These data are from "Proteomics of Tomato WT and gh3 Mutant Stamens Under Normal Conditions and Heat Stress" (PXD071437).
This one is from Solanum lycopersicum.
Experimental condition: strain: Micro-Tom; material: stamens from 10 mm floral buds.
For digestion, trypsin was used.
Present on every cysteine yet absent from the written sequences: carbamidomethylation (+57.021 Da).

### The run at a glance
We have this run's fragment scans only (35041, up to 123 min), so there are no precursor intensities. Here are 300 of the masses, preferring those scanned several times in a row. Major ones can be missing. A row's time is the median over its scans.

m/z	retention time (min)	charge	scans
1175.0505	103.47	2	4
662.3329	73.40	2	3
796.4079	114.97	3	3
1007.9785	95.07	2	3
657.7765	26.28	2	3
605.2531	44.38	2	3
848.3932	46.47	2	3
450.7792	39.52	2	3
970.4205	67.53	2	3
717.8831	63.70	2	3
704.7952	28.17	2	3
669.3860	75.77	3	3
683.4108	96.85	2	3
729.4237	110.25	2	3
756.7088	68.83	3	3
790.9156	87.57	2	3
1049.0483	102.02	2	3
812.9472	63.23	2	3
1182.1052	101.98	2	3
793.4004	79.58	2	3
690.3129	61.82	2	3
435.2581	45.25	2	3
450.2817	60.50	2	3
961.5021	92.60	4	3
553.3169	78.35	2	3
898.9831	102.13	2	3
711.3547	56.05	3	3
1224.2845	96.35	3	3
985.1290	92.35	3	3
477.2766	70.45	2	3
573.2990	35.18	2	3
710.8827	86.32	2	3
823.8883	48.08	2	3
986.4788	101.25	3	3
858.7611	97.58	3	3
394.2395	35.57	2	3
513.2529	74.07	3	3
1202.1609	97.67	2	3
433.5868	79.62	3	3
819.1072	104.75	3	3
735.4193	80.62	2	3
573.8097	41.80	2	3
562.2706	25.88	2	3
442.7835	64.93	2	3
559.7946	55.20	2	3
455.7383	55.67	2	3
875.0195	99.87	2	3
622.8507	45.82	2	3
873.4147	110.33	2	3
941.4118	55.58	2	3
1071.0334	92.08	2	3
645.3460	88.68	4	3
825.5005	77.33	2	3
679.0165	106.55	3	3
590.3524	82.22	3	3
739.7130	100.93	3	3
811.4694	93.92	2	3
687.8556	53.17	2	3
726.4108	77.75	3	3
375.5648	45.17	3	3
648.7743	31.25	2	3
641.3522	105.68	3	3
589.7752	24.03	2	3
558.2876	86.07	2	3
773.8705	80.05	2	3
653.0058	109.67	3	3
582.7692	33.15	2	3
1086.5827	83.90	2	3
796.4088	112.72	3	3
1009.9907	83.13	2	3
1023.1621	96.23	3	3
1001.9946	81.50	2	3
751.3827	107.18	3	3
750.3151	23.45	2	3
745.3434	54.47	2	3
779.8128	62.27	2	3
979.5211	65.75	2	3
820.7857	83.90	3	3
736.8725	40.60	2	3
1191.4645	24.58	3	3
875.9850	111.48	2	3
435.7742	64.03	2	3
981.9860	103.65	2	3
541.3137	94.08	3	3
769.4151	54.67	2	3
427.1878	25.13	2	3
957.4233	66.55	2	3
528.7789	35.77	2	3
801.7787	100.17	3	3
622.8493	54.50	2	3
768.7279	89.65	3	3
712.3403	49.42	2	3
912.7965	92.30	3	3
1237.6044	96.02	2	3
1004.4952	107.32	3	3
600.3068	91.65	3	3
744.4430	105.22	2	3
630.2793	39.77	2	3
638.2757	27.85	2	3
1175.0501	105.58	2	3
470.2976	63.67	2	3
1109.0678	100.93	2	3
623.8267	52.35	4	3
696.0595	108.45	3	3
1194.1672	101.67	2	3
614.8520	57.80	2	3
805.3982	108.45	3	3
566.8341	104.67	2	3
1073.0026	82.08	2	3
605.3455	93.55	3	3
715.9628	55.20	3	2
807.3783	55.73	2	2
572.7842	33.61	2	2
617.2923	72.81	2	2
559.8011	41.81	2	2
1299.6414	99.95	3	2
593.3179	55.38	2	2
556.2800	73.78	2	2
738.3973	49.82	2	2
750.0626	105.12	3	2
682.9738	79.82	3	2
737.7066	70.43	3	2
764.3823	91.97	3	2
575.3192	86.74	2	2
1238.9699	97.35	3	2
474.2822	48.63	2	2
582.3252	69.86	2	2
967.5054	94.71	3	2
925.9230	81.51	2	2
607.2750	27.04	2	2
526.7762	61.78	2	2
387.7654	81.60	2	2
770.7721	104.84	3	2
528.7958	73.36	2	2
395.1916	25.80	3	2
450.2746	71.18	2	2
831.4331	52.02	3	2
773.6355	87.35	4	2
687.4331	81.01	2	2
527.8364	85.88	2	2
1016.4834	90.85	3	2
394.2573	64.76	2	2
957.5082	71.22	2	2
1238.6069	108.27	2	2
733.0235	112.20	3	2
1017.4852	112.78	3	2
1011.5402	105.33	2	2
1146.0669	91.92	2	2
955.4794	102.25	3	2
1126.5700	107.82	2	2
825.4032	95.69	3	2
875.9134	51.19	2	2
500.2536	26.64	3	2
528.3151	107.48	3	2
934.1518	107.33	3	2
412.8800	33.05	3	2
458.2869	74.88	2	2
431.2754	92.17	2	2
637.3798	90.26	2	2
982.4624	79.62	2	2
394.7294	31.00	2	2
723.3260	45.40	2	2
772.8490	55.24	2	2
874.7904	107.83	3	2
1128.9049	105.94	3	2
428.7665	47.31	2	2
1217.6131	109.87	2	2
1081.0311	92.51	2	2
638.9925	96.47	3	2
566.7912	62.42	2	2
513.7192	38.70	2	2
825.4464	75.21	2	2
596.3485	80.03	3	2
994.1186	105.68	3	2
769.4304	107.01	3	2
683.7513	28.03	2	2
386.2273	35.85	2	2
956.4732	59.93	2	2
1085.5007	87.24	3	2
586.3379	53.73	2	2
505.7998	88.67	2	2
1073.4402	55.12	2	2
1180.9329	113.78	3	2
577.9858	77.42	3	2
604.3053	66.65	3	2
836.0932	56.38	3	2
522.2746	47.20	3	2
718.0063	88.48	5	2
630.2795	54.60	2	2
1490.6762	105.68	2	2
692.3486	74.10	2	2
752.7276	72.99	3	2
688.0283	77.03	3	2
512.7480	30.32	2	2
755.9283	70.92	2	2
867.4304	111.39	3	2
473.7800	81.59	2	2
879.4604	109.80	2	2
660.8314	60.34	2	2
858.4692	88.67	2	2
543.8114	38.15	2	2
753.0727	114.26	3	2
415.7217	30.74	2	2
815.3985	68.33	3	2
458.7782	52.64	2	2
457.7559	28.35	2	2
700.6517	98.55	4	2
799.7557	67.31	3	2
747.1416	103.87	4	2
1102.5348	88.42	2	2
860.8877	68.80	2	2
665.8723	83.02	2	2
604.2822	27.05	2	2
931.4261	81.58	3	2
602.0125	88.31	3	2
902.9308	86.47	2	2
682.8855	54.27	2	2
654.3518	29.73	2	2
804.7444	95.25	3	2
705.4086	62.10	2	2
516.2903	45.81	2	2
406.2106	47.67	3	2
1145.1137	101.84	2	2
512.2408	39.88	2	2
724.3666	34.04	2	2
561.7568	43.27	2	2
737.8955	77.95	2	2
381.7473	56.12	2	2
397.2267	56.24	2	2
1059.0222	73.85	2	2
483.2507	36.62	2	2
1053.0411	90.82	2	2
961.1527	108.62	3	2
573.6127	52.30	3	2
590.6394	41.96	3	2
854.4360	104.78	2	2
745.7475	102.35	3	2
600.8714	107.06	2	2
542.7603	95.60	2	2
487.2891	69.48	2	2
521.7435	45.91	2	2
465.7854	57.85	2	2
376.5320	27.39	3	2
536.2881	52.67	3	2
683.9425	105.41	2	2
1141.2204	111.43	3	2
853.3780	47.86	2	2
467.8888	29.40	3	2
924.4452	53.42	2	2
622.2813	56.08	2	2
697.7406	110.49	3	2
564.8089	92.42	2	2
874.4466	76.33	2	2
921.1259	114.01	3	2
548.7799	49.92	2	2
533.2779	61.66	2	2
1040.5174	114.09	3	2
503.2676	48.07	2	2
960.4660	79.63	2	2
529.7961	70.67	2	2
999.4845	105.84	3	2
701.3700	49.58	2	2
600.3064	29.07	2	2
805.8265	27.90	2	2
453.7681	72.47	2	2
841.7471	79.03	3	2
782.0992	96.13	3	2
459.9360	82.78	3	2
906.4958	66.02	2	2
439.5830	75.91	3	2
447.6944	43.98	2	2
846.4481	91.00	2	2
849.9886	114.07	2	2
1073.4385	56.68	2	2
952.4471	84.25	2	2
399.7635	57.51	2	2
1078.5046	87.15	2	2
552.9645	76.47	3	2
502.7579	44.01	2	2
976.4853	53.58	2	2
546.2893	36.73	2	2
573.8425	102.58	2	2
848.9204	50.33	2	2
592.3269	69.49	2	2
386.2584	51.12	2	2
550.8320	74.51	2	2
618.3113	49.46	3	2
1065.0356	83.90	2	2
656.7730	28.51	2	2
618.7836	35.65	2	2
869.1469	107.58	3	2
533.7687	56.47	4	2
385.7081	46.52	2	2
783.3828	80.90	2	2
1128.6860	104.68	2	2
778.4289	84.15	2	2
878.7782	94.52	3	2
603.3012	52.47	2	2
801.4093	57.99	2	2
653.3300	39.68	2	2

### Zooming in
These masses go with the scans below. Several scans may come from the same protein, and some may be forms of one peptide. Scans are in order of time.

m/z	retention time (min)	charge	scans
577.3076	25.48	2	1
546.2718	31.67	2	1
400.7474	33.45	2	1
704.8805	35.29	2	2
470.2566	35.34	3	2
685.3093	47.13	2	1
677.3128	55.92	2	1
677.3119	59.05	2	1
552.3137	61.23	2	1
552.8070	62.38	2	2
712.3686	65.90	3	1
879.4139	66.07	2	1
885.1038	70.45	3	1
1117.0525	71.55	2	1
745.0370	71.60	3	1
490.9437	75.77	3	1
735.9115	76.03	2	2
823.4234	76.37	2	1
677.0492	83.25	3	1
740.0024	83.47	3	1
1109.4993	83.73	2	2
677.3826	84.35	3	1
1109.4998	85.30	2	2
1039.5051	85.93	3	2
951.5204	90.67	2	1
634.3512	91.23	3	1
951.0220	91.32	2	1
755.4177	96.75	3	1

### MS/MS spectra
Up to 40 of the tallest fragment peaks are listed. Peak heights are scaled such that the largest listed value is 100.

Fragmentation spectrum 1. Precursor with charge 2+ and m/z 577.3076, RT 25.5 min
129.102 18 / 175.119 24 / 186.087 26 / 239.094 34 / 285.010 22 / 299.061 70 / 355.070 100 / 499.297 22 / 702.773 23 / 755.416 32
Likeliest peptide: ANNVQQPQVR (0.90)
From: Glycine-rich protein (LOC101264144, A0A3Q7HVA5)
Identified fragments:
* 755.416 = y6
* 186.087 = b2
* 175.119 = y1
* 499.297 = y4

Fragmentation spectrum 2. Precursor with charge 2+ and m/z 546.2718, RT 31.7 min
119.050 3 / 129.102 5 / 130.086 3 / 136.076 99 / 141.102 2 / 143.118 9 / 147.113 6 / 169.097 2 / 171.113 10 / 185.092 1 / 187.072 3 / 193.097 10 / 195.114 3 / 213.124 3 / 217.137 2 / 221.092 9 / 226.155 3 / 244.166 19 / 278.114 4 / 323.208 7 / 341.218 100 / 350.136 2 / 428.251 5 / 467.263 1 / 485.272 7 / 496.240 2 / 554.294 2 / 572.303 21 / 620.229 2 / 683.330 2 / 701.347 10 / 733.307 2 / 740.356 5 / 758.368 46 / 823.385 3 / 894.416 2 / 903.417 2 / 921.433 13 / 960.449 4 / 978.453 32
Likeliest peptide: LGYGESGSPPK (0.99)
From: peptidylprolyl isomerase (FKBP15-2, A0A3Q7I1I2)
Identified fragments:
* 341.218 = y3
* 136.076 = imm(Y)
* 758.368 = y8
* 978.453 = y10
* 572.303 = y6
* 244.166 = y2
* 921.433 = y9
* 193.097 = int(GY-CO)
* 701.347 = y7
* 171.113 = b2
* 221.092 = int(GY)
* 143.118 = a2
* 485.272 = y5
* 323.208 = y3-H2O
* 147.113 = y1
* 740.356 = y8-H2O
* 428.251 = y4
* 129.102 = y1-H2O
* 278.114 = int(GYG)
* 960.449 = y10-H2O
* 226.155 = y2-H2O
* 130.086 = y1-NH3
* 187.072 = int(GE)
* 195.114 = int(PP)
* 903.417 = y9-H2O
* 554.294 = y6-H2O
* 683.330 = y7-H2O
* 350.136 = int(YGE)
* 185.092 = int(SP)
* 467.263 = y5-H2O

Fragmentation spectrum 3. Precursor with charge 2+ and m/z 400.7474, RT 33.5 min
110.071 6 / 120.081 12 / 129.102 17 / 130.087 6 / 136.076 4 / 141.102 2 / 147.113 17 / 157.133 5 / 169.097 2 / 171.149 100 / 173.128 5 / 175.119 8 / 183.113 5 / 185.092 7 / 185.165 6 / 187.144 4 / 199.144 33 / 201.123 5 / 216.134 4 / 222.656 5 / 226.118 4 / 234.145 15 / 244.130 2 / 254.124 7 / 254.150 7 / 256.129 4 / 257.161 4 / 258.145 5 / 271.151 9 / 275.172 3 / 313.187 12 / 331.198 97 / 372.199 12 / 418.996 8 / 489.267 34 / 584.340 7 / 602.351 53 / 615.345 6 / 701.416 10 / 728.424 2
Likeliest peptide: VVISAPSK (0.99)
From: Glyceraldehyde-3-phosphate dehydrogenase (LOC101249641, A0A3Q7G9D1)
Identified fragments:
* 171.149 = a2
* 331.198 = y3
* 602.351 = y6
* 489.267 = y5
* 199.144 = b2
* 129.102 = y1-H2O
* 147.113 = y1
* 234.145 = y2
* 313.187 = y3-H2O
* 701.416 = y7
* 185.092 = int(PS)
* 584.340 = y6-H2O
* 130.087 = y1-NH3
* 183.113 = int(IS-H2O)
* 173.128 = int(IS-CO)
* 201.123 = int(IS)
* 216.134 = y2-H2O
* 256.129 = int(SAP)
* 169.097 = int(AP)
* 141.102 = int(AP-CO)

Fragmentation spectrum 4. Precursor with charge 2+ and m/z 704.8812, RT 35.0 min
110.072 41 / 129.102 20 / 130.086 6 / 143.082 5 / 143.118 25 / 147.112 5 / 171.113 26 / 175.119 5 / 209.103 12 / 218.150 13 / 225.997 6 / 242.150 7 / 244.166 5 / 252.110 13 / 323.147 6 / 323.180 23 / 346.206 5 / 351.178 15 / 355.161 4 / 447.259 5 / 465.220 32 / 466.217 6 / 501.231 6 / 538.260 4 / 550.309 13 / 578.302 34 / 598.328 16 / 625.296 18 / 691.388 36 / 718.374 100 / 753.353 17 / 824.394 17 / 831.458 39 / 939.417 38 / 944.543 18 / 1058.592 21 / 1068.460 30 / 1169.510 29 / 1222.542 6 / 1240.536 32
Likeliest peptide: AAAHNIIPSSTGAAK (0.99)
From: Glyceraldehyde-3-phosphate dehydrogenase (LOC101249641, A0A3Q7G9D1)
Identified fragments:
* 718.374 = y8
* 110.072 = imm(H)
* 831.458 = y9
* 691.388 = b7
* 578.302 = b6
* 465.220 = b5
* 1058.592 = y11
* 129.102 = y1-H2O
* 944.543 = y10
* 598.328 = y12(2+)
* 351.178 = b4
* 550.309 = a6
* 218.150 = y2
* 252.110 = int(HN)
* 209.103 = int(AH)
* 130.086 = y1-NH3
* 323.147 = int(AHN)
* 501.231 = int(PSSTGA)
* 147.112 = y1
* 447.259 = y5
* 143.082 = b2
* 346.206 = y4
Further peaks fit a co-eluting peptide: AVATEDAQSYAER/2 at m/z 705.83, with b2 171.113, y1 175.119, b3 242.150, y4 538.260, y5 625.296, y6 753.353, y7 824.394, y8 939.417, y9 1068.460, y10 1169.510

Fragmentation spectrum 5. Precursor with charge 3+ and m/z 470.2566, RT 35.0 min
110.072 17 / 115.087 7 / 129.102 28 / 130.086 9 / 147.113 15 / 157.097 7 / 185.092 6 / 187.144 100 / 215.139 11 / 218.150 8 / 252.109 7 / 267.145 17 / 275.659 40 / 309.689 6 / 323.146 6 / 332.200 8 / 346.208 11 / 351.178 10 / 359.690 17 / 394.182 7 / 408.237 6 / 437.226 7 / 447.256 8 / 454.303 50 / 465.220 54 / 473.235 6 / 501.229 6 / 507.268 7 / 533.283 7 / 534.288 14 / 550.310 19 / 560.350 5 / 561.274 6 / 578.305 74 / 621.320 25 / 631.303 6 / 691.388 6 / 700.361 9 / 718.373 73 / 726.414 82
The same neutral mass as scan 4, in a different charge state and at about the same time. Recurring here: that scan's b5, b6, b7, y1, y2, y4, y5 and y8.
Likeliest peptide: AAAHNIIPSSTGAAK (0.99)
From: Glyceraldehyde-3-phosphate dehydrogenase (LOC101249641, A0A3Q7G9D1)
Identified fragments:
* 578.305 = b6
* 718.373 = y8
* 465.220 = b5
* 129.102 = y1-H2O
* 621.320 = y7
* 550.310 = a6
* 359.690 = y8(2+)
* 110.072 = imm(H)
* 147.113 = y1
* 534.288 = y6
* 346.208 = y4
* 351.178 = b4
* 700.361 = y8-H2O
* 130.086 = y1-NH3
* 218.150 = y2
* 447.256 = y5
* 252.109 = int(HN)
* 115.087 = a2
* 437.226 = a5
* 394.182 = int(AAHN)
* 157.097 = int(PS-CO)
* 185.092 = int(PS)
* 501.229 = int(PSSTGA)
* 561.274 = b6-NH3
* 323.146 = int(AHN)
* 691.388 = b7

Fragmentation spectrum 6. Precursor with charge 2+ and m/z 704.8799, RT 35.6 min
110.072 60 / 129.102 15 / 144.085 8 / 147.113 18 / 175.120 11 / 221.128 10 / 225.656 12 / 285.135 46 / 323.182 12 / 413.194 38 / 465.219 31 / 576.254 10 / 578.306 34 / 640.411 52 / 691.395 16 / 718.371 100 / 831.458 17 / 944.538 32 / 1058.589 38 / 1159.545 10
The same precursor as scan 4. The peaks in common include that scan's b5, b6, b7, y1, y8, y9, y10 and y11.
Likeliest peptide: AAAHNIIPSSTGAAK (0.90)
From: Glyceraldehyde-3-phosphate dehydrogenase (LOC101249641, A0A3Q7G9D1)
Identified fragments:
* 718.371 = y8
* 110.072 = imm(H)
* 1058.589 = y11
* 578.306 = b6
* 944.538 = y10
* 465.219 = b5
* 147.113 = y1
* 831.458 = y9
* 691.395 = b7
* 129.102 = y1-H2O

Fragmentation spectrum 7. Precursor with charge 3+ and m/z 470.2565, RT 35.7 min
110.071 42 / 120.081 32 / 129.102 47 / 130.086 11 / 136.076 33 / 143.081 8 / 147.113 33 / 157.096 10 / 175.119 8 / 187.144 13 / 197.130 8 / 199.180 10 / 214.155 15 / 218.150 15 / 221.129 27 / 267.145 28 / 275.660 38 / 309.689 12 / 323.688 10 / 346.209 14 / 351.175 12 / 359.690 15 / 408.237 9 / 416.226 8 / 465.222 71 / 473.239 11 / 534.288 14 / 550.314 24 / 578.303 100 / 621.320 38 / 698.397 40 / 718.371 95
Same neutral mass as scan 4, in a different charge state. Shared peaks include that scan's b2, b4, b5, b6, y1, y2, y4 and y8.
Likeliest peptide: AAAHNIIPSSTGAAK (0.99)
From: Glyceraldehyde-3-phosphate dehydrogenase (LOC101249641, A0A3Q7G9D1)
Identified fragments:
* 578.303 = b6
* 718.371 = y8
* 465.222 = b5
* 129.102 = y1-H2O
* 110.071 = imm(H)
* 621.320 = y7
* 147.113 = y1
* 359.690 = y8(2+)
* 218.150 = y2
* 346.209 = y4
* 534.288 = y6
* 351.175 = b4
* 130.086 = y1-NH3
* 473.239 = b10-NH3(2+)
* 416.226 = y9(2+)
* 143.081 = b2

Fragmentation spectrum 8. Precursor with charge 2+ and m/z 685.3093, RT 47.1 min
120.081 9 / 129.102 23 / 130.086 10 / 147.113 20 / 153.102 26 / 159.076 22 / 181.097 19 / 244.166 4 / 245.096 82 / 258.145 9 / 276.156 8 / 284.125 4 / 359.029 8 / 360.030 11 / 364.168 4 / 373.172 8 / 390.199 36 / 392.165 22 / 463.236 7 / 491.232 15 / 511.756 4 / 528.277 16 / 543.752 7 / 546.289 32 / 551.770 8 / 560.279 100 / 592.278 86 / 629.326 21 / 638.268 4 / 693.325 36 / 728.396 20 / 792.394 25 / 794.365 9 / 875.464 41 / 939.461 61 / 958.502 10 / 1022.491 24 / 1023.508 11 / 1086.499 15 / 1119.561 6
Likeliest peptide: DAPM[Oxidation]FVM[Oxidation]GVNEK (0.99)
From: Glyceraldehyde-3-phosphate dehydrogenase (LOC101249641, A0A3Q7G9D1)
Identified fragments:
* 560.279 = y10-CH4SO(2+)
* 592.278 = y10(2+)
* 245.096 = int(PM[Oxidation])
* 939.461 = y8
* 875.464 = y8-CH4SO
* 693.325 = y6
* 390.199 = y3
* 546.289 = y5
* 792.394 = y7
* 129.102 = y1-H2O
* 159.076 = a2
* 392.165 = int(PM[Oxidation]F)
* 629.326 = y6-CH4SO
* 728.396 = y7-CH4SO
* 147.113 = y1
* 528.277 = y5-H2O
* 491.232 = int(PM[Oxidation]FV)
* 1086.499 = y9
* 130.086 = y1-NH3
* 258.145 = y2-H2O
* 120.081 = imm(F)
* 276.156 = y2
* 373.172 = y3-NH3
* 543.752 = y9(2+)
* 284.125 = b3
* 511.756 = y9-CH4SO(2+)
* 638.268 = int(PM[Oxidation]FVM[Oxidation])

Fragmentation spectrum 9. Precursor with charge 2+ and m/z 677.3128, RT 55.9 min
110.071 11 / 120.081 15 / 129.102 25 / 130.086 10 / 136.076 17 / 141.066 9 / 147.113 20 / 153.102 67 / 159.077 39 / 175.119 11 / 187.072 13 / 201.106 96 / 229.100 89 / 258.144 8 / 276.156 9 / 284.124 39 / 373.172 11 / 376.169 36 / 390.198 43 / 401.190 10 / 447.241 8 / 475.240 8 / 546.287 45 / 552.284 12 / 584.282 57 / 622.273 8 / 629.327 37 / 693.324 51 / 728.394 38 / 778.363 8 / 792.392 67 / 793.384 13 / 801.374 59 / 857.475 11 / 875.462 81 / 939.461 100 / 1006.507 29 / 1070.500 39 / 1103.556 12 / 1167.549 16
Compared with scan 8, this peptide measures about 15.99 Da lighter. Recurring here: scan 8's b3, y1, y2, y3, y5, y6, y7 and y8. Shifted by that mass, divided by the ion's charge: scan 8's y9 to 1070.500, y10(2+) to 584.282.
Likeliest peptide: DAPMFVM[Oxidation]GVNEK (0.99)
From: Glyceraldehyde-3-phosphate dehydrogenase (LOC101249641, A0A3Q7G9D1)
Identified fragments:
* 939.461 = y8
* 201.106 = int(PM-CO)
* 229.100 = int(PM)
* 875.462 = y8-CH4SO
* 792.392 = y7
* 584.282 = y10(2+)
* 693.324 = y6
* 546.287 = y5
* 390.198 = y3
* 284.124 = b3
* 1070.500 = y9
* 159.077 = a2
* 728.394 = y7-CH4SO
* 629.327 = y6-CH4SO
* 376.169 = int(PMF)
* 1006.507 = y9-CH4SO
* 129.102 = y1-H2O
* 147.113 = y1
* 1167.549 = y10
* 120.081 = imm(F)
* 187.072 = b2
* 1103.556 = y10-CH4SO
* 552.284 = y10-CH4SO(2+)
* 373.172 = y3-NH3
* 130.086 = y1-NH3
* 276.156 = y2
* 475.240 = int(PMFV)
* 622.273 = int(PMFVM[Oxidation])
* 258.144 = y2-H2O

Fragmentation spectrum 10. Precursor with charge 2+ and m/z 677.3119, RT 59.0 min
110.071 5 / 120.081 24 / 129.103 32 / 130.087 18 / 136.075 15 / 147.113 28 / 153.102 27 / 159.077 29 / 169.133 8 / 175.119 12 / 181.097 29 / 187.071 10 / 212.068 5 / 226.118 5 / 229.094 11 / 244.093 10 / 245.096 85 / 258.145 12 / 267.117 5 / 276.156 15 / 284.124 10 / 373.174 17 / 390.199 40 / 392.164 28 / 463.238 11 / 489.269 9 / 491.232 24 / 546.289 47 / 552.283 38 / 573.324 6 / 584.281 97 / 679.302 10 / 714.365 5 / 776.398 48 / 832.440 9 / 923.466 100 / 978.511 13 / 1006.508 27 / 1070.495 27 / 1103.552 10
The same precursor as scan 9, but 3 min later. A modification may sit on another residue here, which would move the fragments between the two sites. Recurring here: scan 9's b2, b3, y1, y2, y3, y5, y9 and y10(2+).
Likeliest peptide: DAPM[Oxidation]FVMGVNEK (0.99)
From: Glyceraldehyde-3-phosphate dehydrogenase (LOC101249641, A0A3Q7G9D1)
Identified fragments:
* 923.466 = y8
* 584.281 = y10(2+)
* 245.096 = int(PM[Oxidation])
* 776.398 = y7
* 546.289 = y5
* 390.199 = y3
* 552.283 = y10-CH4SO(2+)
* 129.103 = y1-H2O
* 159.077 = a2
* 147.113 = y1
* 392.164 = int(PM[Oxidation]F)
* 1006.508 = y9-CH4SO
* 1070.495 = y9
* 120.081 = imm(F)
* 491.232 = int(PM[Oxidation]FV)
* 130.087 = y1-NH3
* 373.174 = y3-NH3
* 276.156 = y2
* 258.145 = y2-H2O
* 1103.552 = y10-CH4SO
* 284.124 = b3
* 187.071 = b2
* 244.093 = int(NE)
* 489.269 = y4

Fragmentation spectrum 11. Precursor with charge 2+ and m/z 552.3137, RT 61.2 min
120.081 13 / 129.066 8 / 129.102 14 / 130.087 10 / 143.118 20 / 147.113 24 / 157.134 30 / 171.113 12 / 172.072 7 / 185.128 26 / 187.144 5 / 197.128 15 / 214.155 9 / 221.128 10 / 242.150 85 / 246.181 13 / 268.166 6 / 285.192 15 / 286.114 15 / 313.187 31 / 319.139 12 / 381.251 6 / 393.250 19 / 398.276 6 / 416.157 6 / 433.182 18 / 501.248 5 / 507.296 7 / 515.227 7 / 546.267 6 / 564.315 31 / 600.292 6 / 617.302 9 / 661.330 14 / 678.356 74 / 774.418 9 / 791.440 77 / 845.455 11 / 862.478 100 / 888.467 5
Likeliest peptide: AGIALNGNFVK (0.99)
From: Glyceraldehyde-3-phosphate dehydrogenase (LOC101249641, A0A3Q7G9D1)
Identified fragments:
* 862.478 = y8
* 242.150 = b3
* 791.440 = y7
* 678.356 = y6
* 313.187 = b4
* 564.315 = y5
* 157.134 = int(IA-CO)
* 185.128 = int(IA)
* 147.113 = y1
* 143.118 = int(GI-CO)
* 393.250 = y3
* 433.182 = int(NGNF)
* 285.192 = a4
* 286.114 = int(NGN)
* 129.102 = y1-H2O
* 661.330 = y6-NH3
* 246.181 = y2
* 120.081 = imm(F)
* 171.113 = int(GI)
* 319.139 = int(GNF)
* 845.455 = y8-NH3
* 130.087 = y1-NH3
* 214.155 = a3
* 774.418 = y7-NH3
* 129.066 = b2
* 507.296 = y4
* 172.072 = int(NG)

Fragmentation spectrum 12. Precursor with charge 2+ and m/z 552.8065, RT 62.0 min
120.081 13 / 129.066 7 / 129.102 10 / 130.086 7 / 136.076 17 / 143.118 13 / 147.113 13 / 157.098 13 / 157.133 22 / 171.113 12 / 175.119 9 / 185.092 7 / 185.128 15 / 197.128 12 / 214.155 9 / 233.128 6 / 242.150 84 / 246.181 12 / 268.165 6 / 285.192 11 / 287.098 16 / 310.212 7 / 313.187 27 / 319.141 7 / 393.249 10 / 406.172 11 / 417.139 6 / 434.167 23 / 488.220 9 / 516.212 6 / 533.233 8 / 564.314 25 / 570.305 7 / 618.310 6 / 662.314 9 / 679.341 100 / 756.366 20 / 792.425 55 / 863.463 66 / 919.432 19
Compared with scan 11, this peptide measures about 0.99 Da heavier. Recurring here: that scan's b2, b3, b4, y1, y2, y3 and y5. Shifted by that mass: that scan's y6 to 679.341, y7 to 792.425, y8 to 863.463.
Likeliest peptide: AGIALN[Deamidated]GNFVK (0.95)
From: Glyceraldehyde-3-phosphate dehydrogenase (LOC101249641, A0A3Q7G9D1)
Identified fragments:
* 679.341 = y6
* 242.150 = b3
* 863.463 = y8
* 792.425 = y7
* 313.187 = b4
* 564.314 = y5
* 434.167 = int(N[Deamidated]GNF)
* 157.133 = int(IA-CO)
* 287.098 = int(N[Deamidated]GN)
* 185.128 = int(IA)
* 143.118 = int(GI-CO)
* 147.113 = y1
* 120.081 = imm(F)
* 171.113 = int(GI)
* 246.181 = y2
* 285.192 = a4
* 393.249 = y3
* 129.102 = y1-H2O
* 662.314 = y6-NH3
* 214.155 = a3
* 130.086 = y1-NH3
* 129.066 = b2
* 319.141 = int(GNF)

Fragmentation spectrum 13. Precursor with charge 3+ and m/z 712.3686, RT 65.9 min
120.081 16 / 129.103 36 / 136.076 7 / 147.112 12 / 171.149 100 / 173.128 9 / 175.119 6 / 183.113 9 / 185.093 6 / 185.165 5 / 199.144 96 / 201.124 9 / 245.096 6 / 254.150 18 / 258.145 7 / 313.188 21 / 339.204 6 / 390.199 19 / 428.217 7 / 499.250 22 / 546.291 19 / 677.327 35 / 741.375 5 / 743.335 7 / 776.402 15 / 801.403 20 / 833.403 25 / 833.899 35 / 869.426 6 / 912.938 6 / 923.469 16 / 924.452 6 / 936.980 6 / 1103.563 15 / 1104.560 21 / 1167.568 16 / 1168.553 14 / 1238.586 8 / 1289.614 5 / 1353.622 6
Against scan 8, the neutral mass is about 765.48 Da heavier. Shared peaks include scan 8's y1, y3 and y5.
Likeliest peptide: VVISAPSKDAPM[Oxidation]FVMGVNEK (0.99)
From: Glyceraldehyde-3-phosphate dehydrogenase (LOC101249641, A0A3Q7G9D1)
Identified fragments:
* 171.149 = a2
* 199.144 = b2
* 129.103 = y1-H2O
* 677.327 = y6
* 833.899 = y15(2+) iso1
* 833.403 = y15(2+)
* 499.250 = int(PSKDA)
* 313.188 = int(PSK)
* 1104.560 = y10-CH4SO iso1
* 801.403 = y15-CH4SO(2+)
* 390.199 = y3
* 546.291 = y5
* 1167.568 = y10
* 120.081 = imm(F)
* 923.469 = y8
* 1103.563 = y10-CH4SO
* 776.402 = y7
* 147.112 = y1
* 183.113 = int(IS-H2O)
* 173.128 = int(IS-CO)
* 201.124 = int(IS)
* 1238.586 = y11
* 258.145 = y2-H2O
* 428.217 = int(PSKD)
* 245.096 = int(PM[Oxidation])
* 1353.622 = y12
* 185.093 = int(PS)
* 1289.614 = y12-CH4SO

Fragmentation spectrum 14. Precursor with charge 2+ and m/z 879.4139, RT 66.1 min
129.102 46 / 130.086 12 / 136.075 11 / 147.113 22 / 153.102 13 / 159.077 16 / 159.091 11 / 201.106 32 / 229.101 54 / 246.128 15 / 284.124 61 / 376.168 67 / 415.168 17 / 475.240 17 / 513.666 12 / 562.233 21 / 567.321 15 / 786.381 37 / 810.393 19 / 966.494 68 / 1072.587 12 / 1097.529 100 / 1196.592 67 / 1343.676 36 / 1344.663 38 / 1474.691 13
Relative to scan 8, this peptide measures about 388.21 Da heavier. The peaks in common include that scan's b3 and y1. Moved by the same mass, divided by the ion's charge: that scan's y9 to 1474.691 (y12 here), y10(2+) to 786.381 (y13(2+) here).
Likeliest peptide: DAPMFVMGVNEKEYK (0.99)
From: Glyceraldehyde-3-phosphate dehydrogenase (LOC101249641, A0A3Q7G9D1)
Identified fragments:
* 1097.529 = y9
* 966.494 = y8
* 376.168 = int(PMF)
* 1196.592 = y10
* 284.124 = b3
* 229.101 = int(PM)
* 129.102 = y1-H2O
* 786.381 = y13(2+)
* 1343.676 = y11
* 201.106 = int(PM-CO)
* 147.113 = y1
* 562.233 = b5
* 810.393 = y6
* 475.240 = y8-NH3(2+)
* 415.168 = b4
* 159.077 = a2
* 567.321 = y4
* 1474.691 = y12
* 130.086 = y1-NH3
* 136.075 = imm(Y)

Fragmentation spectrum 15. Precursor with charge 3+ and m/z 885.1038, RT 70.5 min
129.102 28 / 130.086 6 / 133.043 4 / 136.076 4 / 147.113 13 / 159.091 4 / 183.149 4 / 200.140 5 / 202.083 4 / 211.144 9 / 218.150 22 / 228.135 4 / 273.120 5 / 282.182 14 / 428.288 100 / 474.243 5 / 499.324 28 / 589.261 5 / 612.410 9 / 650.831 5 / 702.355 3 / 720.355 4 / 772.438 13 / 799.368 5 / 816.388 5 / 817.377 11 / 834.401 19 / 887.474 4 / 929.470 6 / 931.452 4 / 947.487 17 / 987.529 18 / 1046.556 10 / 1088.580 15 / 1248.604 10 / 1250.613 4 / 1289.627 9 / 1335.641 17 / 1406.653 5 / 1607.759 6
Likeliest peptide: EYKADINIVSNASCTTNCLAPLAK (0.99)
From: Glyceraldehyde-3-phosphate dehydrogenase (LOC101249641, A0A3Q7G9D1)
Identified fragments:
* 428.288 = y4
* 499.324 = y5
* 129.102 = y1-H2O
* 218.150 = y2
* 834.401 = b7
* 987.529 = y9
* 947.487 = b8
* 1335.641 = y12
* 1088.580 = y10
* 282.182 = int(LAP)
* 147.113 = y1
* 772.438 = y7
* 817.377 = b7-NH3
* 1248.604 = y11
* 1046.556 = b9
* 612.410 = y6
* 211.144 = int(PL)
* 929.470 = b8-H2O
* 1607.759 = y15
* 130.086 = y1-NH3
* 816.388 = b7-H2O
* 650.831 = b12-H2O(2+)
* 273.120 = int(SNA)
* 200.140 = y2-H2O
* 474.243 = b8(2+)
* 589.261 = b5-H2O
* 720.355 = b6
* 133.043 = imm(C(cam))
* 183.149 = int(PL-CO)
* 136.076 = imm(Y)
* 228.135 = int(IN)
* 202.083 = int(SN)
* 702.355 = b6-H2O

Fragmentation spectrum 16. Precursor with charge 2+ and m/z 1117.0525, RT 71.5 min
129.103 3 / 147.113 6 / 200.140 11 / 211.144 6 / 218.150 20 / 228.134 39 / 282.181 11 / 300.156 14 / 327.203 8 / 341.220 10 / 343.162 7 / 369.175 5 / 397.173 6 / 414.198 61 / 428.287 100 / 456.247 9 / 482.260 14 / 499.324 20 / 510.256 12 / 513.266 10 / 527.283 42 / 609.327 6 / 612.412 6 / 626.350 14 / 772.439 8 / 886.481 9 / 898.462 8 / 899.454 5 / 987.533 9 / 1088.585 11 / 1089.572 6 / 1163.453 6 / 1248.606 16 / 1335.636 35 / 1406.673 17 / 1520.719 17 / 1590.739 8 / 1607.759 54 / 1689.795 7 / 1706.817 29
Compared with scan 15, this peptide measures about 420.20 Da lighter. Recurring here: scan 15's y5, y6, y7, y9, y10, y11, y12 and y15. Shifted by that mass: scan 15's b6 to 300.156 (b3 here), b7 to 414.198 (b4 here), b8 to 527.283 (b5 here), b9 to 626.350 (b6 here).
Likeliest peptide: ADINIVSNASCTTNCLAPLAK (0.99)
From: Glyceraldehyde-3-phosphate dehydrogenase (LOC101249641, A0A3Q7G9D1)
Identified fragments:
* 428.287 = y4
* 414.198 = b4
* 1607.759 = y15
* 527.283 = b5
* 228.134 = int(IN)
* 1335.636 = y12
* 1706.817 = y16
* 218.150 = y2
* 499.324 = y5
* 1406.673 = y13
* 1520.719 = y14
* 1248.606 = y11
* 300.156 = b3
* 626.350 = b6
* 510.256 = b5-NH3
* 282.181 = int(LAP)
* 1088.585 = y10
* 200.140 = y2-H2O
* 341.220 = int(INI)
* 987.533 = y9
* 886.481 = y8
* 456.247 = int(DINI)
* 327.203 = int(NIV)
* 898.462 = b9
* 772.439 = y7
* 343.162 = int(DIN)
* 1689.795 = y16-NH3
* 211.144 = int(PL)
* 609.327 = b6-NH3
* 147.113 = y1
* 612.412 = y6
* 397.173 = b4-NH3
* 129.103 = y1-H2O

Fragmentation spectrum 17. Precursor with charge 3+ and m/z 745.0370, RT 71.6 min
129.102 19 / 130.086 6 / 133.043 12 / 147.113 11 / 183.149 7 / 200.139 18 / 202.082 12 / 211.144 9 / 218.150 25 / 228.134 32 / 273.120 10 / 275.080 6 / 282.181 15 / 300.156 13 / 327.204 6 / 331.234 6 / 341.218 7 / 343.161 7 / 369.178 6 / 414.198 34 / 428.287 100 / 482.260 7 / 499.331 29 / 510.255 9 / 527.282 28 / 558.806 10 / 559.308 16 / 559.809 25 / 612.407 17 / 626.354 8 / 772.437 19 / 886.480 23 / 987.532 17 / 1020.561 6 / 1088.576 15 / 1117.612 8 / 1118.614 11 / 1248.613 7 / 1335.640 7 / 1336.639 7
Same neutral mass as scan 16, in a different charge state and at about the same time. The peaks in common include scan 16's y4, y6, y7, y8, y9, y10, y11 and y12.
Likeliest peptide: ADINIVSNASCTTNCLAPLAK (0.99)
From: Glyceraldehyde-3-phosphate dehydrogenase (LOC101249641, A0A3Q7G9D1)
Identified fragments:
* 428.287 = y4
* 414.198 = b4
* 228.134 = int(IN)
* 527.282 = b5
* 218.150 = y2
* 886.480 = y8
* 129.102 = y1-H2O
* 772.437 = y7
* 200.139 = y2-H2O
* 987.532 = y9
* 612.407 = y6
* 1088.576 = y10
* 282.181 = int(LAP)
* 300.156 = b3
* 133.043 = imm(C(cam))
* 202.082 = int(SN)
* 147.113 = y1
* 273.120 = int(SNA)
* 510.255 = b5-NH3
* 211.144 = int(PL)
* 626.354 = b6
* 1248.613 = y11
* 1336.639 = y12 iso1
* 1335.640 = y12
* 343.161 = int(DIN)
* 183.149 = int(PL-CO)
* 341.218 = int(INI)
* 331.234 = y3
* 327.204 = int(NIV)
* 130.086 = y1-NH3
* 275.080 = int(NC)

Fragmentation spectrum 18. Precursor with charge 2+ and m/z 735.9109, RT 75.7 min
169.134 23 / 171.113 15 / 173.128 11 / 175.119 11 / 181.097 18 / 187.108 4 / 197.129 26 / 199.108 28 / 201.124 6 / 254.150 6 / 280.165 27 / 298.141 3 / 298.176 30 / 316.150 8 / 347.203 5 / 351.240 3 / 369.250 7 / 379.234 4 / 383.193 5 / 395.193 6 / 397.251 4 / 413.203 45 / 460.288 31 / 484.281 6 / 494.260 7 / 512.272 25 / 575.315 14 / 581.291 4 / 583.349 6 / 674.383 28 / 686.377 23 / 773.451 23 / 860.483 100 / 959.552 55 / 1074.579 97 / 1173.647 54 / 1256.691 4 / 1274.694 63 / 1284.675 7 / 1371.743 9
Likeliest peptide: VPTVDVSVVDLTAR (0.99)
From: Glyceraldehyde-3-phosphate dehydrogenase (LOC101249641, A0A3Q7G9D1)
Identified fragments:
* 860.483 = y8
* 1074.579 = y10
* 1274.694 = y12
* 959.552 = y9
* 1173.647 = y11
* 413.203 = int(PTVD)
* 460.288 = y4
* 298.176 = b3
* 199.108 = int(PT)
* 674.383 = y6
* 280.165 = b3-H2O
* 197.129 = b2
* 512.272 = b5
* 686.377 = y13(2+)
* 773.451 = y7
* 169.134 = a2
* 181.097 = int(PT-H2O)
* 171.113 = int(PT-CO)
* 575.315 = y5
* 173.128 = int(TV-CO)
* 175.119 = y1
* 1371.743 = y13
* 316.150 = int(TVD)
* 494.260 = b5-H2O
* 201.124 = int(TV)
* 347.203 = y3
* 379.234 = b4-H2O
* 187.108 = int(VS)
* 1256.691 = y12-H2O
* 298.141 = int(TVD-H2O)

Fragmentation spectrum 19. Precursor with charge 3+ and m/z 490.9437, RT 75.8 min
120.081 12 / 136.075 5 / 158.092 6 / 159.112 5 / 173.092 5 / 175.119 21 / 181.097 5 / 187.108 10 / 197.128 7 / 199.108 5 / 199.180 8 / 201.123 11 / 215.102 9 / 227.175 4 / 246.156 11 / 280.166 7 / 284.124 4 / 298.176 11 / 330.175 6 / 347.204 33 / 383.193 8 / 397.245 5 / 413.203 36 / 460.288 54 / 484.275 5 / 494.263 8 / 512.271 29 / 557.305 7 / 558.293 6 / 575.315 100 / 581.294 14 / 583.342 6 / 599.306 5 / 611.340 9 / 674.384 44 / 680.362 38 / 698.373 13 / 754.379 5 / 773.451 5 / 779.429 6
Same neutral mass as scan 18, at another charge and at about the same time. The peaks in common include that scan's b3, b5, y1, y3, y4, y5, y6 and y7.
Likeliest peptide: VPTVDVSVVDLTAR (0.98)
From: Glyceraldehyde-3-phosphate dehydrogenase (LOC101249641, A0A3Q7G9D1)
Identified fragments:
* 575.315 = y5
* 460.288 = y4
* 674.384 = y6
* 680.362 = b7-H2O
* 413.203 = int(PTVD)
* 347.204 = y3
* 512.271 = b5
* 175.119 = y1
* 698.373 = b7
* 246.156 = y2
* 201.123 = int(TV)
* 298.176 = b3
* 187.108 = int(VS)
* 215.102 = int(VD)
* 611.340 = b6
* 494.263 = b5-H2O
* 280.166 = b3-H2O
* 557.305 = y5-H2O
* 197.128 = b2
* 779.429 = b8-H2O
* 330.175 = y3-NH3
* 158.092 = y1-NH3
* 558.293 = y5-NH3
* 583.342 = a6
* 397.245 = b4
* 599.306 = int(PTVDVS)
* 484.275 = a5
* 199.108 = int(PT)
* 773.451 = y7
* 159.112 = int(VS-CO)
* 181.097 = int(PT-H2O)
* 173.092 = int(TA)

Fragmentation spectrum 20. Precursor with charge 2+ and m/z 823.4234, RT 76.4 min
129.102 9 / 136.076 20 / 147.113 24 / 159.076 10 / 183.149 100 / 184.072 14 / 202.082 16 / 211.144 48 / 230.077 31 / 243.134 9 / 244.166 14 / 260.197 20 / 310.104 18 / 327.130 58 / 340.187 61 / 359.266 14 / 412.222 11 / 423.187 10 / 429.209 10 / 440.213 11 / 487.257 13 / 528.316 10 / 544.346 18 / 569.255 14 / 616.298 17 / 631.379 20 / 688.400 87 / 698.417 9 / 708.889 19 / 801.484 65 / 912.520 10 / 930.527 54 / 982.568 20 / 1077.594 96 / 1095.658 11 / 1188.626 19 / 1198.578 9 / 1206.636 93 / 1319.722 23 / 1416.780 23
Likeliest peptide: NDPIEFELGSGQVIK (0.99)
From: peptidylprolyl isomerase (FKBP15-2, A0A3Q7I1I2)
Identified fragments:
* 183.149 = int(PI-CO)
* 1077.594 = y10
* 1206.636 = y11
* 688.400 = y7
* 801.484 = y8
* 340.187 = int(PIE)
* 327.130 = b3
* 930.527 = y9
* 211.144 = int(PI)
* 230.077 = b2
* 147.113 = y1
* 1416.780 = y13
* 1319.722 = y12
* 631.379 = y6
* 260.197 = y2
* 1188.626 = y11-H2O
* 708.889 = y13(2+)
* 544.346 = y5
* 310.104 = b3-NH3
* 616.298 = int(PIEFE)
* 202.082 = a2
* 569.255 = b5
* 359.266 = y3
* 487.257 = int(PIEF)
* 412.222 = a4
* 440.213 = b4
* 912.520 = y9-H2O
* 423.187 = b4-NH3
* 129.102 = y1-H2O
* 243.134 = int(IE)

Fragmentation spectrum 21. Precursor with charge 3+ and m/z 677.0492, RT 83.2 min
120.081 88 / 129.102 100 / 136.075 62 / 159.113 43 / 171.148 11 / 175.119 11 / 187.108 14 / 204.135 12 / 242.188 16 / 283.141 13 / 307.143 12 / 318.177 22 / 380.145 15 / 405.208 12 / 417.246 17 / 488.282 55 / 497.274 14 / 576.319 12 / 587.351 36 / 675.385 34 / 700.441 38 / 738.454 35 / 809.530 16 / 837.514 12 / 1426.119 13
Likeliest peptide: KIPGGATLVFDTELVAVNGK (0.90)
From: peptidylprolyl isomerase (FKBP15-2, A0A3Q7I1I2)
Identified fragments:
* 129.102 = y1-H2O
* 120.081 = imm(F)
* 488.282 = y5
* 700.441 = y7
* 587.351 = y6
* 738.454 = b8
* 318.177 = y3
* 417.246 = y4
* 809.530 = a9
* 242.188 = b2
* 187.108 = y2-NH3
* 497.274 = int(PGGATL)
* 283.141 = int(PGGA)
* 204.135 = y2
* 837.514 = b9

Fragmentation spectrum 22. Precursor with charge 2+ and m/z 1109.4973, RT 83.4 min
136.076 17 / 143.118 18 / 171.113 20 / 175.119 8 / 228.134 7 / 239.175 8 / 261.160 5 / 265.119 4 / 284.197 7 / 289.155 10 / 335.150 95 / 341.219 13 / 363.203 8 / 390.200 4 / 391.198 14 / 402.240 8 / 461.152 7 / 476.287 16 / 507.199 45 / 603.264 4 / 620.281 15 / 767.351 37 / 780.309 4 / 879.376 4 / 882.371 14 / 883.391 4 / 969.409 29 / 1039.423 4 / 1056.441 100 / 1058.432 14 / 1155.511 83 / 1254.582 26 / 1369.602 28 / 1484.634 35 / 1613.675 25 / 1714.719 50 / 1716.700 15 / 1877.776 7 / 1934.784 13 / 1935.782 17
Likeliest peptide: GILGYTEDDVVSSDFIGDCR (0.99)
From: Glyceraldehyde-3-phosphate dehydrogenase (LOC101249641, A0A3Q7G9D1)
Identified fragments:
* 1056.441 = y9
* 335.150 = y2
* 1155.511 = y10
* 1714.719 = y15
* 507.199 = y4
* 767.351 = y6
* 1484.634 = y13
* 969.409 = y8
* 1369.602 = y12
* 1254.582 = y11
* 1613.675 = y14
* 171.113 = b2
* 143.118 = a2
* 136.076 = imm(Y)
* 620.281 = y5
* 882.371 = y7
* 341.219 = b4
* 175.119 = y1
* 1877.776 = y16
* 461.152 = int(TEDD)
* 284.197 = b3
* 261.160 = int(FI)
* 1039.423 = y9-NH3
* 265.119 = int(YT)

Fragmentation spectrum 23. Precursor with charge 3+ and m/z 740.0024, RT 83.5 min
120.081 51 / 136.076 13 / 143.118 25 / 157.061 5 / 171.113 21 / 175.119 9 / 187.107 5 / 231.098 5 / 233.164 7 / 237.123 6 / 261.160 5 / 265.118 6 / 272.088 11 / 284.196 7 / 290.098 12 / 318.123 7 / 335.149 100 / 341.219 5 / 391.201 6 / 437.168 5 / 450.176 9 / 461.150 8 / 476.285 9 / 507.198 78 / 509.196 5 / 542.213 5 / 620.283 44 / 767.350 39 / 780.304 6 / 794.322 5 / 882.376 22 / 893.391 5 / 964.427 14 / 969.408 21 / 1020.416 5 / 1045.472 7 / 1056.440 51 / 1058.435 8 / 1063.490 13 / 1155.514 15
Same neutral mass as scan 22, at another charge and at about the same time. Recurring here: that scan's y2, y4, y5, y6, y7, y8, y9 and y10.
Likeliest peptide: GILGYTEDDVVSSDFIGDCR (0.99)
From: Glyceraldehyde-3-phosphate dehydrogenase (LOC101249641, A0A3Q7G9D1)
Identified fragments:
* 335.149 = y2
* 507.198 = y4
* 1056.440 = y9
* 120.081 = imm(F)
* 620.283 = y5
* 767.350 = y6
* 143.118 = a2
* 882.376 = y7
* 969.408 = y8
* 171.113 = b2
* 1155.514 = y10
* 964.427 = b9
* 1063.490 = b10
* 136.076 = imm(Y)
* 290.098 = int(SSD)
* 272.088 = int(SSD-H2O)
* 175.119 = y1
* 450.176 = y3
* 461.150 = int(TEDD)
* 233.164 = int(FI-CO)
* 318.123 = y2-NH3
* 284.196 = b3
* 237.123 = int(YT-CO)
* 265.118 = int(YT)
* 231.098 = int(TE)
* 341.219 = b4
* 187.107 = int(VS)
* 437.168 = int(SSDF)
* 261.160 = int(FI)

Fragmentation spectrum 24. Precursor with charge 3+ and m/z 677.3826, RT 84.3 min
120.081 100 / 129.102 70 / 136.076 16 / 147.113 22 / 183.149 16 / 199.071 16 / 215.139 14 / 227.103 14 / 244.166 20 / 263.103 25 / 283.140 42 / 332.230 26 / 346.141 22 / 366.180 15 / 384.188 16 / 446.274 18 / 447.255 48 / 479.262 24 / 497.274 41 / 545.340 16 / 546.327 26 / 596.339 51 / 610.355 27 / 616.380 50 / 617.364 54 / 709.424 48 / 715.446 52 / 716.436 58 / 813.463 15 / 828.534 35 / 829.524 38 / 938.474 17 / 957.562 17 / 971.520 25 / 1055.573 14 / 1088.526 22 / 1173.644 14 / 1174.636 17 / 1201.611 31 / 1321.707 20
Likeliest peptide: IPGGATLVFDTELVAVNGKK as its M+1 isotope (0.95)
From: peptidylprolyl isomerase (FKBP15-2, A0A3Q7I1I2)
Identified fragments:
* 120.081 = imm(F)
* 129.102 = y1-H2O
* 715.446 = y7
* 616.380 = y6
* 709.424 = b8
* 283.140 = int(PGGA)
* 497.274 = b6
* 828.534 = y8
* 1201.611 = b12
* 610.355 = b7
* 332.230 = y3
* 971.520 = b10
* 263.103 = int(FD)
* 479.262 = b6-H2O
* 147.113 = y1
* 446.274 = y4
* 957.562 = y9
* 384.188 = int(PGGAT)
* 183.149 = a2
* 545.340 = y5
* 215.139 = int(TL)
* 1173.644 = y11

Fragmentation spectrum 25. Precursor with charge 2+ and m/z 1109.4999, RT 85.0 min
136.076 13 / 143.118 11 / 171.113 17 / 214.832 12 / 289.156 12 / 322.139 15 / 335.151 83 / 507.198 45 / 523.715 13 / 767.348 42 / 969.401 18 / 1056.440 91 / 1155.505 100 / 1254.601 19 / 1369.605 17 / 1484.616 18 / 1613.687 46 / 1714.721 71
The same neutral mass as scan 23, at another charge. Shared peaks include that scan's b2, y2, y4, y6, y8, y9 and y10.
Likeliest peptide: GILGYTEDDVVSSDFIGDCR (0.99)
From: Glyceraldehyde-3-phosphate dehydrogenase (LOC101249641, A0A3Q7G9D1)
Identified fragments:
* 1155.505 = y10
* 1056.440 = y9
* 335.151 = y2
* 1714.721 = y15
* 1613.687 = y14
* 507.198 = y4
* 767.348 = y6
* 969.401 = y8
* 1484.616 = y13
* 171.113 = b2
* 1369.605 = y12
* 322.139 = int(GYT)
* 136.076 = imm(Y)
* 143.118 = a2

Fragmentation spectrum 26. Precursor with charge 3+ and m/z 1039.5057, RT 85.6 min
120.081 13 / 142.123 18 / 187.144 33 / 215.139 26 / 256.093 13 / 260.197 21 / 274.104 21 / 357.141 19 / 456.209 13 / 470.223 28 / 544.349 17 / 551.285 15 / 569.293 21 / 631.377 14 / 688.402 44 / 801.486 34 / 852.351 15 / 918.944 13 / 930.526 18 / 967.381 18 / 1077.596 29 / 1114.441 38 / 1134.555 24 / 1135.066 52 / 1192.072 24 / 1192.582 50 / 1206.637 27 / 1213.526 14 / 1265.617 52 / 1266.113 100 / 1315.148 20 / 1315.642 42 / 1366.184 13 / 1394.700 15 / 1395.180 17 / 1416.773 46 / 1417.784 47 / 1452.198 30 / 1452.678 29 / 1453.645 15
Against scan 20, this peptide measures about 1470.66 Da heavier. The peaks in common include scan 20's y5, y6, y7, y8, y9, y10, y11 and y13.
Likeliest peptide: LTDGTVFDSSYERNDPIEFELGSGQVIK (0.99)
From: peptidylprolyl isomerase (FKBP15-2, A0A3Q7I1I2)
Identified fragments:
* 1266.113 = y22(2+) iso1
* 1135.066 = y20(2+) iso1
* 1265.617 = y22(2+)
* 1192.582 = y21(2+) iso1
* 1417.784 = y13 iso1
* 1416.773 = y13
* 688.402 = y7
* 1315.642 = y23(2+) iso1
* 801.486 = y8
* 187.144 = a2
* 1077.596 = y10
* 470.223 = b5-H2O
* 1206.637 = y11
* 215.139 = b2
* 1134.555 = y20(2+)
* 1192.072 = y21(2+)
* 569.293 = b6-H2O
* 260.197 = y2
* 274.104 = int(TDG)
* 1315.148 = y23(2+)
* 930.526 = y9
* 544.349 = y5
* 1453.645 = b13-H2O
* 631.377 = y6
* 120.081 = imm(F)
* 256.093 = int(TDG-H2O)

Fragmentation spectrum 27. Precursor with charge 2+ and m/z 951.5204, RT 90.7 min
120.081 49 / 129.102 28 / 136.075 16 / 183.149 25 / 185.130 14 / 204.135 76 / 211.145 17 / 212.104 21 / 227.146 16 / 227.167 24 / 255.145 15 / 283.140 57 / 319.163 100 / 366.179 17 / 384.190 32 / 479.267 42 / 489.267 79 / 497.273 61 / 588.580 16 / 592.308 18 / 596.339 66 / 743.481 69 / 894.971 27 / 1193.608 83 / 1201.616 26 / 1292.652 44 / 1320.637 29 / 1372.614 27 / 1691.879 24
Likeliest peptide: IPGGATLVFDTELVAVN[Deamidated]GK (0.90)
From: peptidylprolyl isomerase (FKBP15-2, A0A3Q7I1I2)
Identified fragments:
* 319.163 = y3
* 1193.608 = y11
* 489.267 = y5
* 204.135 = y2
* 497.273 = b6
* 283.140 = int(PGGA)
* 120.081 = imm(F)
* 479.267 = b6-H2O
* 384.190 = int(PGGAT)
* 129.102 = y1-H2O
* 894.971 = y18(2+)
* 1201.616 = b12
* 183.149 = a2
* 1691.879 = y17
* 212.104 = int(PGG)
* 211.145 = b2

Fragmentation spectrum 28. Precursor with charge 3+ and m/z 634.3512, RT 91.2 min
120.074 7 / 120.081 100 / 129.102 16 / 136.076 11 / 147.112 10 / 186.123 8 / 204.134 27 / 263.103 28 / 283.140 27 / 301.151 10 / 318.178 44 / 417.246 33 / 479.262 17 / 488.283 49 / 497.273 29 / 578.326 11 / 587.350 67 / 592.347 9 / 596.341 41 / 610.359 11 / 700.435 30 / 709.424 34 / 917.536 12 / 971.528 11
Compared with scan 27, the neutral mass is about 0.99 Da lighter. Recurring here: scan 27's b6 and y2. Moved by the same mass: that scan's y5 to 488.283.
Likeliest peptide: IPGGATLVFDTELVAVNGK (0.99)
From: peptidylprolyl isomerase (FKBP15-2, A0A3Q7I1I2)
Identified fragments:
* 120.081 = imm(F)
* 587.350 = y6
* 488.283 = y5
* 318.178 = y3
* 709.424 = b8
* 417.246 = y4
* 700.435 = y7
* 497.273 = b6
* 263.103 = int(FD)
* 204.134 = y2
* 283.140 = int(PGGA)
* 479.262 = b6-H2O
* 129.102 = y1-H2O
* 971.528 = b10
* 610.359 = b7
* 147.112 = y1
* 301.151 = y3-NH3
* 592.347 = b7-H2O
* 186.123 = y2-H2O

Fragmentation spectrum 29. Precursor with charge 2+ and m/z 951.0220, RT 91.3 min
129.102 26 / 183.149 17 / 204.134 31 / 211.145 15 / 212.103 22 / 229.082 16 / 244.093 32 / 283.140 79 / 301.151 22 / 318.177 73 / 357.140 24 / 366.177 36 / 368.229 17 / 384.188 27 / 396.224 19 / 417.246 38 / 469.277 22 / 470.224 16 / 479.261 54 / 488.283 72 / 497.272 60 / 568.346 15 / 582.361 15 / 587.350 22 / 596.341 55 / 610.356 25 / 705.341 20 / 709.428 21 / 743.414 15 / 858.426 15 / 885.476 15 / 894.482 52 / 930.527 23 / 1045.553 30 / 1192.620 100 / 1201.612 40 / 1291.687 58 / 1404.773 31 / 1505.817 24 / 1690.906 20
Same neutral mass as scan 28, at another charge and at about the same time. Recurring here: that scan's b6, b7, b8, y2, y3, y4, y5 and y6.
Likeliest peptide: IPGGATLVFDTELVAVNGK (0.99)
From: peptidylprolyl isomerase (FKBP15-2, A0A3Q7I1I2)
Identified fragments:
* 1192.620 = y11
* 283.140 = int(PGGA)
* 318.177 = y3
* 488.283 = y5
* 497.272 = b6
* 1291.687 = y12
* 479.261 = b6-H2O
* 894.482 = y18(2+)
* 1201.612 = b12
* 417.246 = y4
* 1404.773 = y13
* 204.134 = y2
* 1045.553 = y10
* 384.188 = int(PGGAT)
* 129.102 = y1-H2O
* 610.356 = b7
* 1505.817 = y14
* 930.527 = y9
* 212.103 = int(PGG)
* 587.350 = y6
* 469.277 = a6
* 301.151 = y3-NH3
* 709.428 = b8
* 1690.906 = y17
* 396.224 = b5
* 183.149 = a2
* 368.229 = a5
* 885.476 = y18-H2O(2+)
* 582.361 = a7
* 211.145 = b2

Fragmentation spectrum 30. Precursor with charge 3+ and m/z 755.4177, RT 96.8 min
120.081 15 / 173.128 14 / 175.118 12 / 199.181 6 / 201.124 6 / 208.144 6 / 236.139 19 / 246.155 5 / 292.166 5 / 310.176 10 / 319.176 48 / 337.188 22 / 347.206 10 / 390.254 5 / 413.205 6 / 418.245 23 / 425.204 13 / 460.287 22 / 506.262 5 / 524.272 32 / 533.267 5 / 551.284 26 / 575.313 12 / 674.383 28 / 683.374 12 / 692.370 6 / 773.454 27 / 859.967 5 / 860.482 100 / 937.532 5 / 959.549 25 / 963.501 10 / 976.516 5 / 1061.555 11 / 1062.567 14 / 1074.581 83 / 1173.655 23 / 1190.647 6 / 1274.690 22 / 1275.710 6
Likeliest peptide: LTGM[Oxidation]AFRVPTVDVSVVDLTAR as its M+1 isotope (0.90)
From: Glyceraldehyde-3-phosphate dehydrogenase (LOC101249641, A0A3Q7G9D1)
Identified fragments:
* 860.482 = y8
* 1074.581 = y10
* 674.383 = y6
* 773.454 = y7
* 959.549 = y9
* 1173.655 = y11
* 460.287 = y4
* 1274.690 = y12
* 120.081 = imm(F)
* 173.128 = int(TV-CO)
* 175.118 = y1
* 575.313 = y5
* 347.206 = y3
* 413.205 = int(PTVD)
* 201.124 = int(TV)
* 246.155 = y2

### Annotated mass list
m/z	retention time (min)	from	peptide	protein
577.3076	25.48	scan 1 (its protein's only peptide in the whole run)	ANNVQQPQVR	Glycine-rich protein (A0A3Q7HVA5) (rests on one peptide)
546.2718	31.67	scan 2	LGYGESGSPPK	FKBP15-2
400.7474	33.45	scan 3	VVISAPSK	Glyceraldehyde-3-phosphate dehydrogenase (A0A3Q7G9D1)
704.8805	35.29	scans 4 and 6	AAAHNIIPSSTGAAK	Glyceraldehyde-3-phosphate dehydrogenase (A0A3Q7G9D1)
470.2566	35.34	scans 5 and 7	AAAHNIIPSSTGAAK	Glyceraldehyde-3-phosphate dehydrogenase (A0A3Q7G9D1)
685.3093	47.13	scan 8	DAPM[Oxidation]FVM[Oxidation]GVNEK	Glyceraldehyde-3-phosphate dehydrogenase (A0A3Q7G9D1)
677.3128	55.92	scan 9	DAPMFVM[Oxidation]GVNEK	Glyceraldehyde-3-phosphate dehydrogenase (A0A3Q7G9D1)
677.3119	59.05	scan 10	DAPM[Oxidation]FVMGVNEK	Glyceraldehyde-3-phosphate dehydrogenase (A0A3Q7G9D1)
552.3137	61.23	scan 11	AGIALNGNFVK	Glyceraldehyde-3-phosphate dehydrogenase (A0A3Q7G9D1)
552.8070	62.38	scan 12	AGIALN[Deamidated]GNFVK	Glyceraldehyde-3-phosphate dehydrogenase (A0A3Q7G9D1)
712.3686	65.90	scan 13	VVISAPSKDAPM[Oxidation]FVMGVNEK	Glyceraldehyde-3-phosphate dehydrogenase (A0A3Q7G9D1)
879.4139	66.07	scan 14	DAPMFVMGVNEKEYK	Glyceraldehyde-3-phosphate dehydrogenase (A0A3Q7G9D1)
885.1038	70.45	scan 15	EYKADINIVSNASCTTNCLAPLAK	Glyceraldehyde-3-phosphate dehydrogenase (A0A3Q7G9D1)
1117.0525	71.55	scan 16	ADINIVSNASCTTNCLAPLAK	Glyceraldehyde-3-phosphate dehydrogenase (A0A3Q7G9D1)
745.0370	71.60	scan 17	ADINIVSNASCTTNCLAPLAK	Glyceraldehyde-3-phosphate dehydrogenase (A0A3Q7G9D1)
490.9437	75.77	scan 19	VPTVDVSVVDLTAR	Glyceraldehyde-3-phosphate dehydrogenase (A0A3Q7G9D1)
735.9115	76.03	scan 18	VPTVDVSVVDLTAR	Glyceraldehyde-3-phosphate dehydrogenase (A0A3Q7G9D1)
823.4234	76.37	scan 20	NDPIEFELGSGQVIK	FKBP15-2
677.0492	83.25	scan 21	KIPGGATLVFDTELVAVNGK	FKBP15-2
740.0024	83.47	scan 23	GILGYTEDDVVSSDFIGDCR	Glyceraldehyde-3-phosphate dehydrogenase (A0A3Q7G9D1)
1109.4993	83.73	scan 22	GILGYTEDDVVSSDFIGDCR	Glyceraldehyde-3-phosphate dehydrogenase (A0A3Q7G9D1)
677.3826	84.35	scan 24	IPGGATLVFDTELVAVNGKK as its M+1 isotope	FKBP15-2
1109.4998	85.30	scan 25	GILGYTEDDVVSSDFIGDCR	Glyceraldehyde-3-phosphate dehydrogenase (A0A3Q7G9D1)
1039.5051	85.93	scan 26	LTDGTVFDSSYERNDPIEFELGSGQVIK	FKBP15-2
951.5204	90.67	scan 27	IPGGATLVFDTELVAVN[Deamidated]GK	FKBP15-2
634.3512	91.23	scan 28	IPGGATLVFDTELVAVNGK	FKBP15-2
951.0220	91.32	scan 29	IPGGATLVFDTELVAVNGK	FKBP15-2
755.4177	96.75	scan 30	LTGM[Oxidation]AFRVPTVDVSVVDLTAR as its M+1 isotope	Glyceraldehyde-3-phosphate dehydrogenase (A0A3Q7G9D1)

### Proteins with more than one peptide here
- Scans 2, 20, 21, 24, 26, 27, 28 and 29: 6 peptides of peptidylprolyl isomerase (FKBP15-2, A0A3Q7I1I2). These scans cover residues 62-89 and 112-142 of its 149 residues.
- Scans 3, 4, 5, 6, 7, 8, 9, 10, 11, 12, 13, 14, 15, 16, 17, 18, 19, 22, 23, 25 and 30: 11 peptides of Glyceraldehyde-3-phosphate dehydrogenase (LOC101249641, A0A3Q7G9D1). These scans cover residues 121-164, 203-217, 230-250, 274-293 and 301-311 of its 337 residues.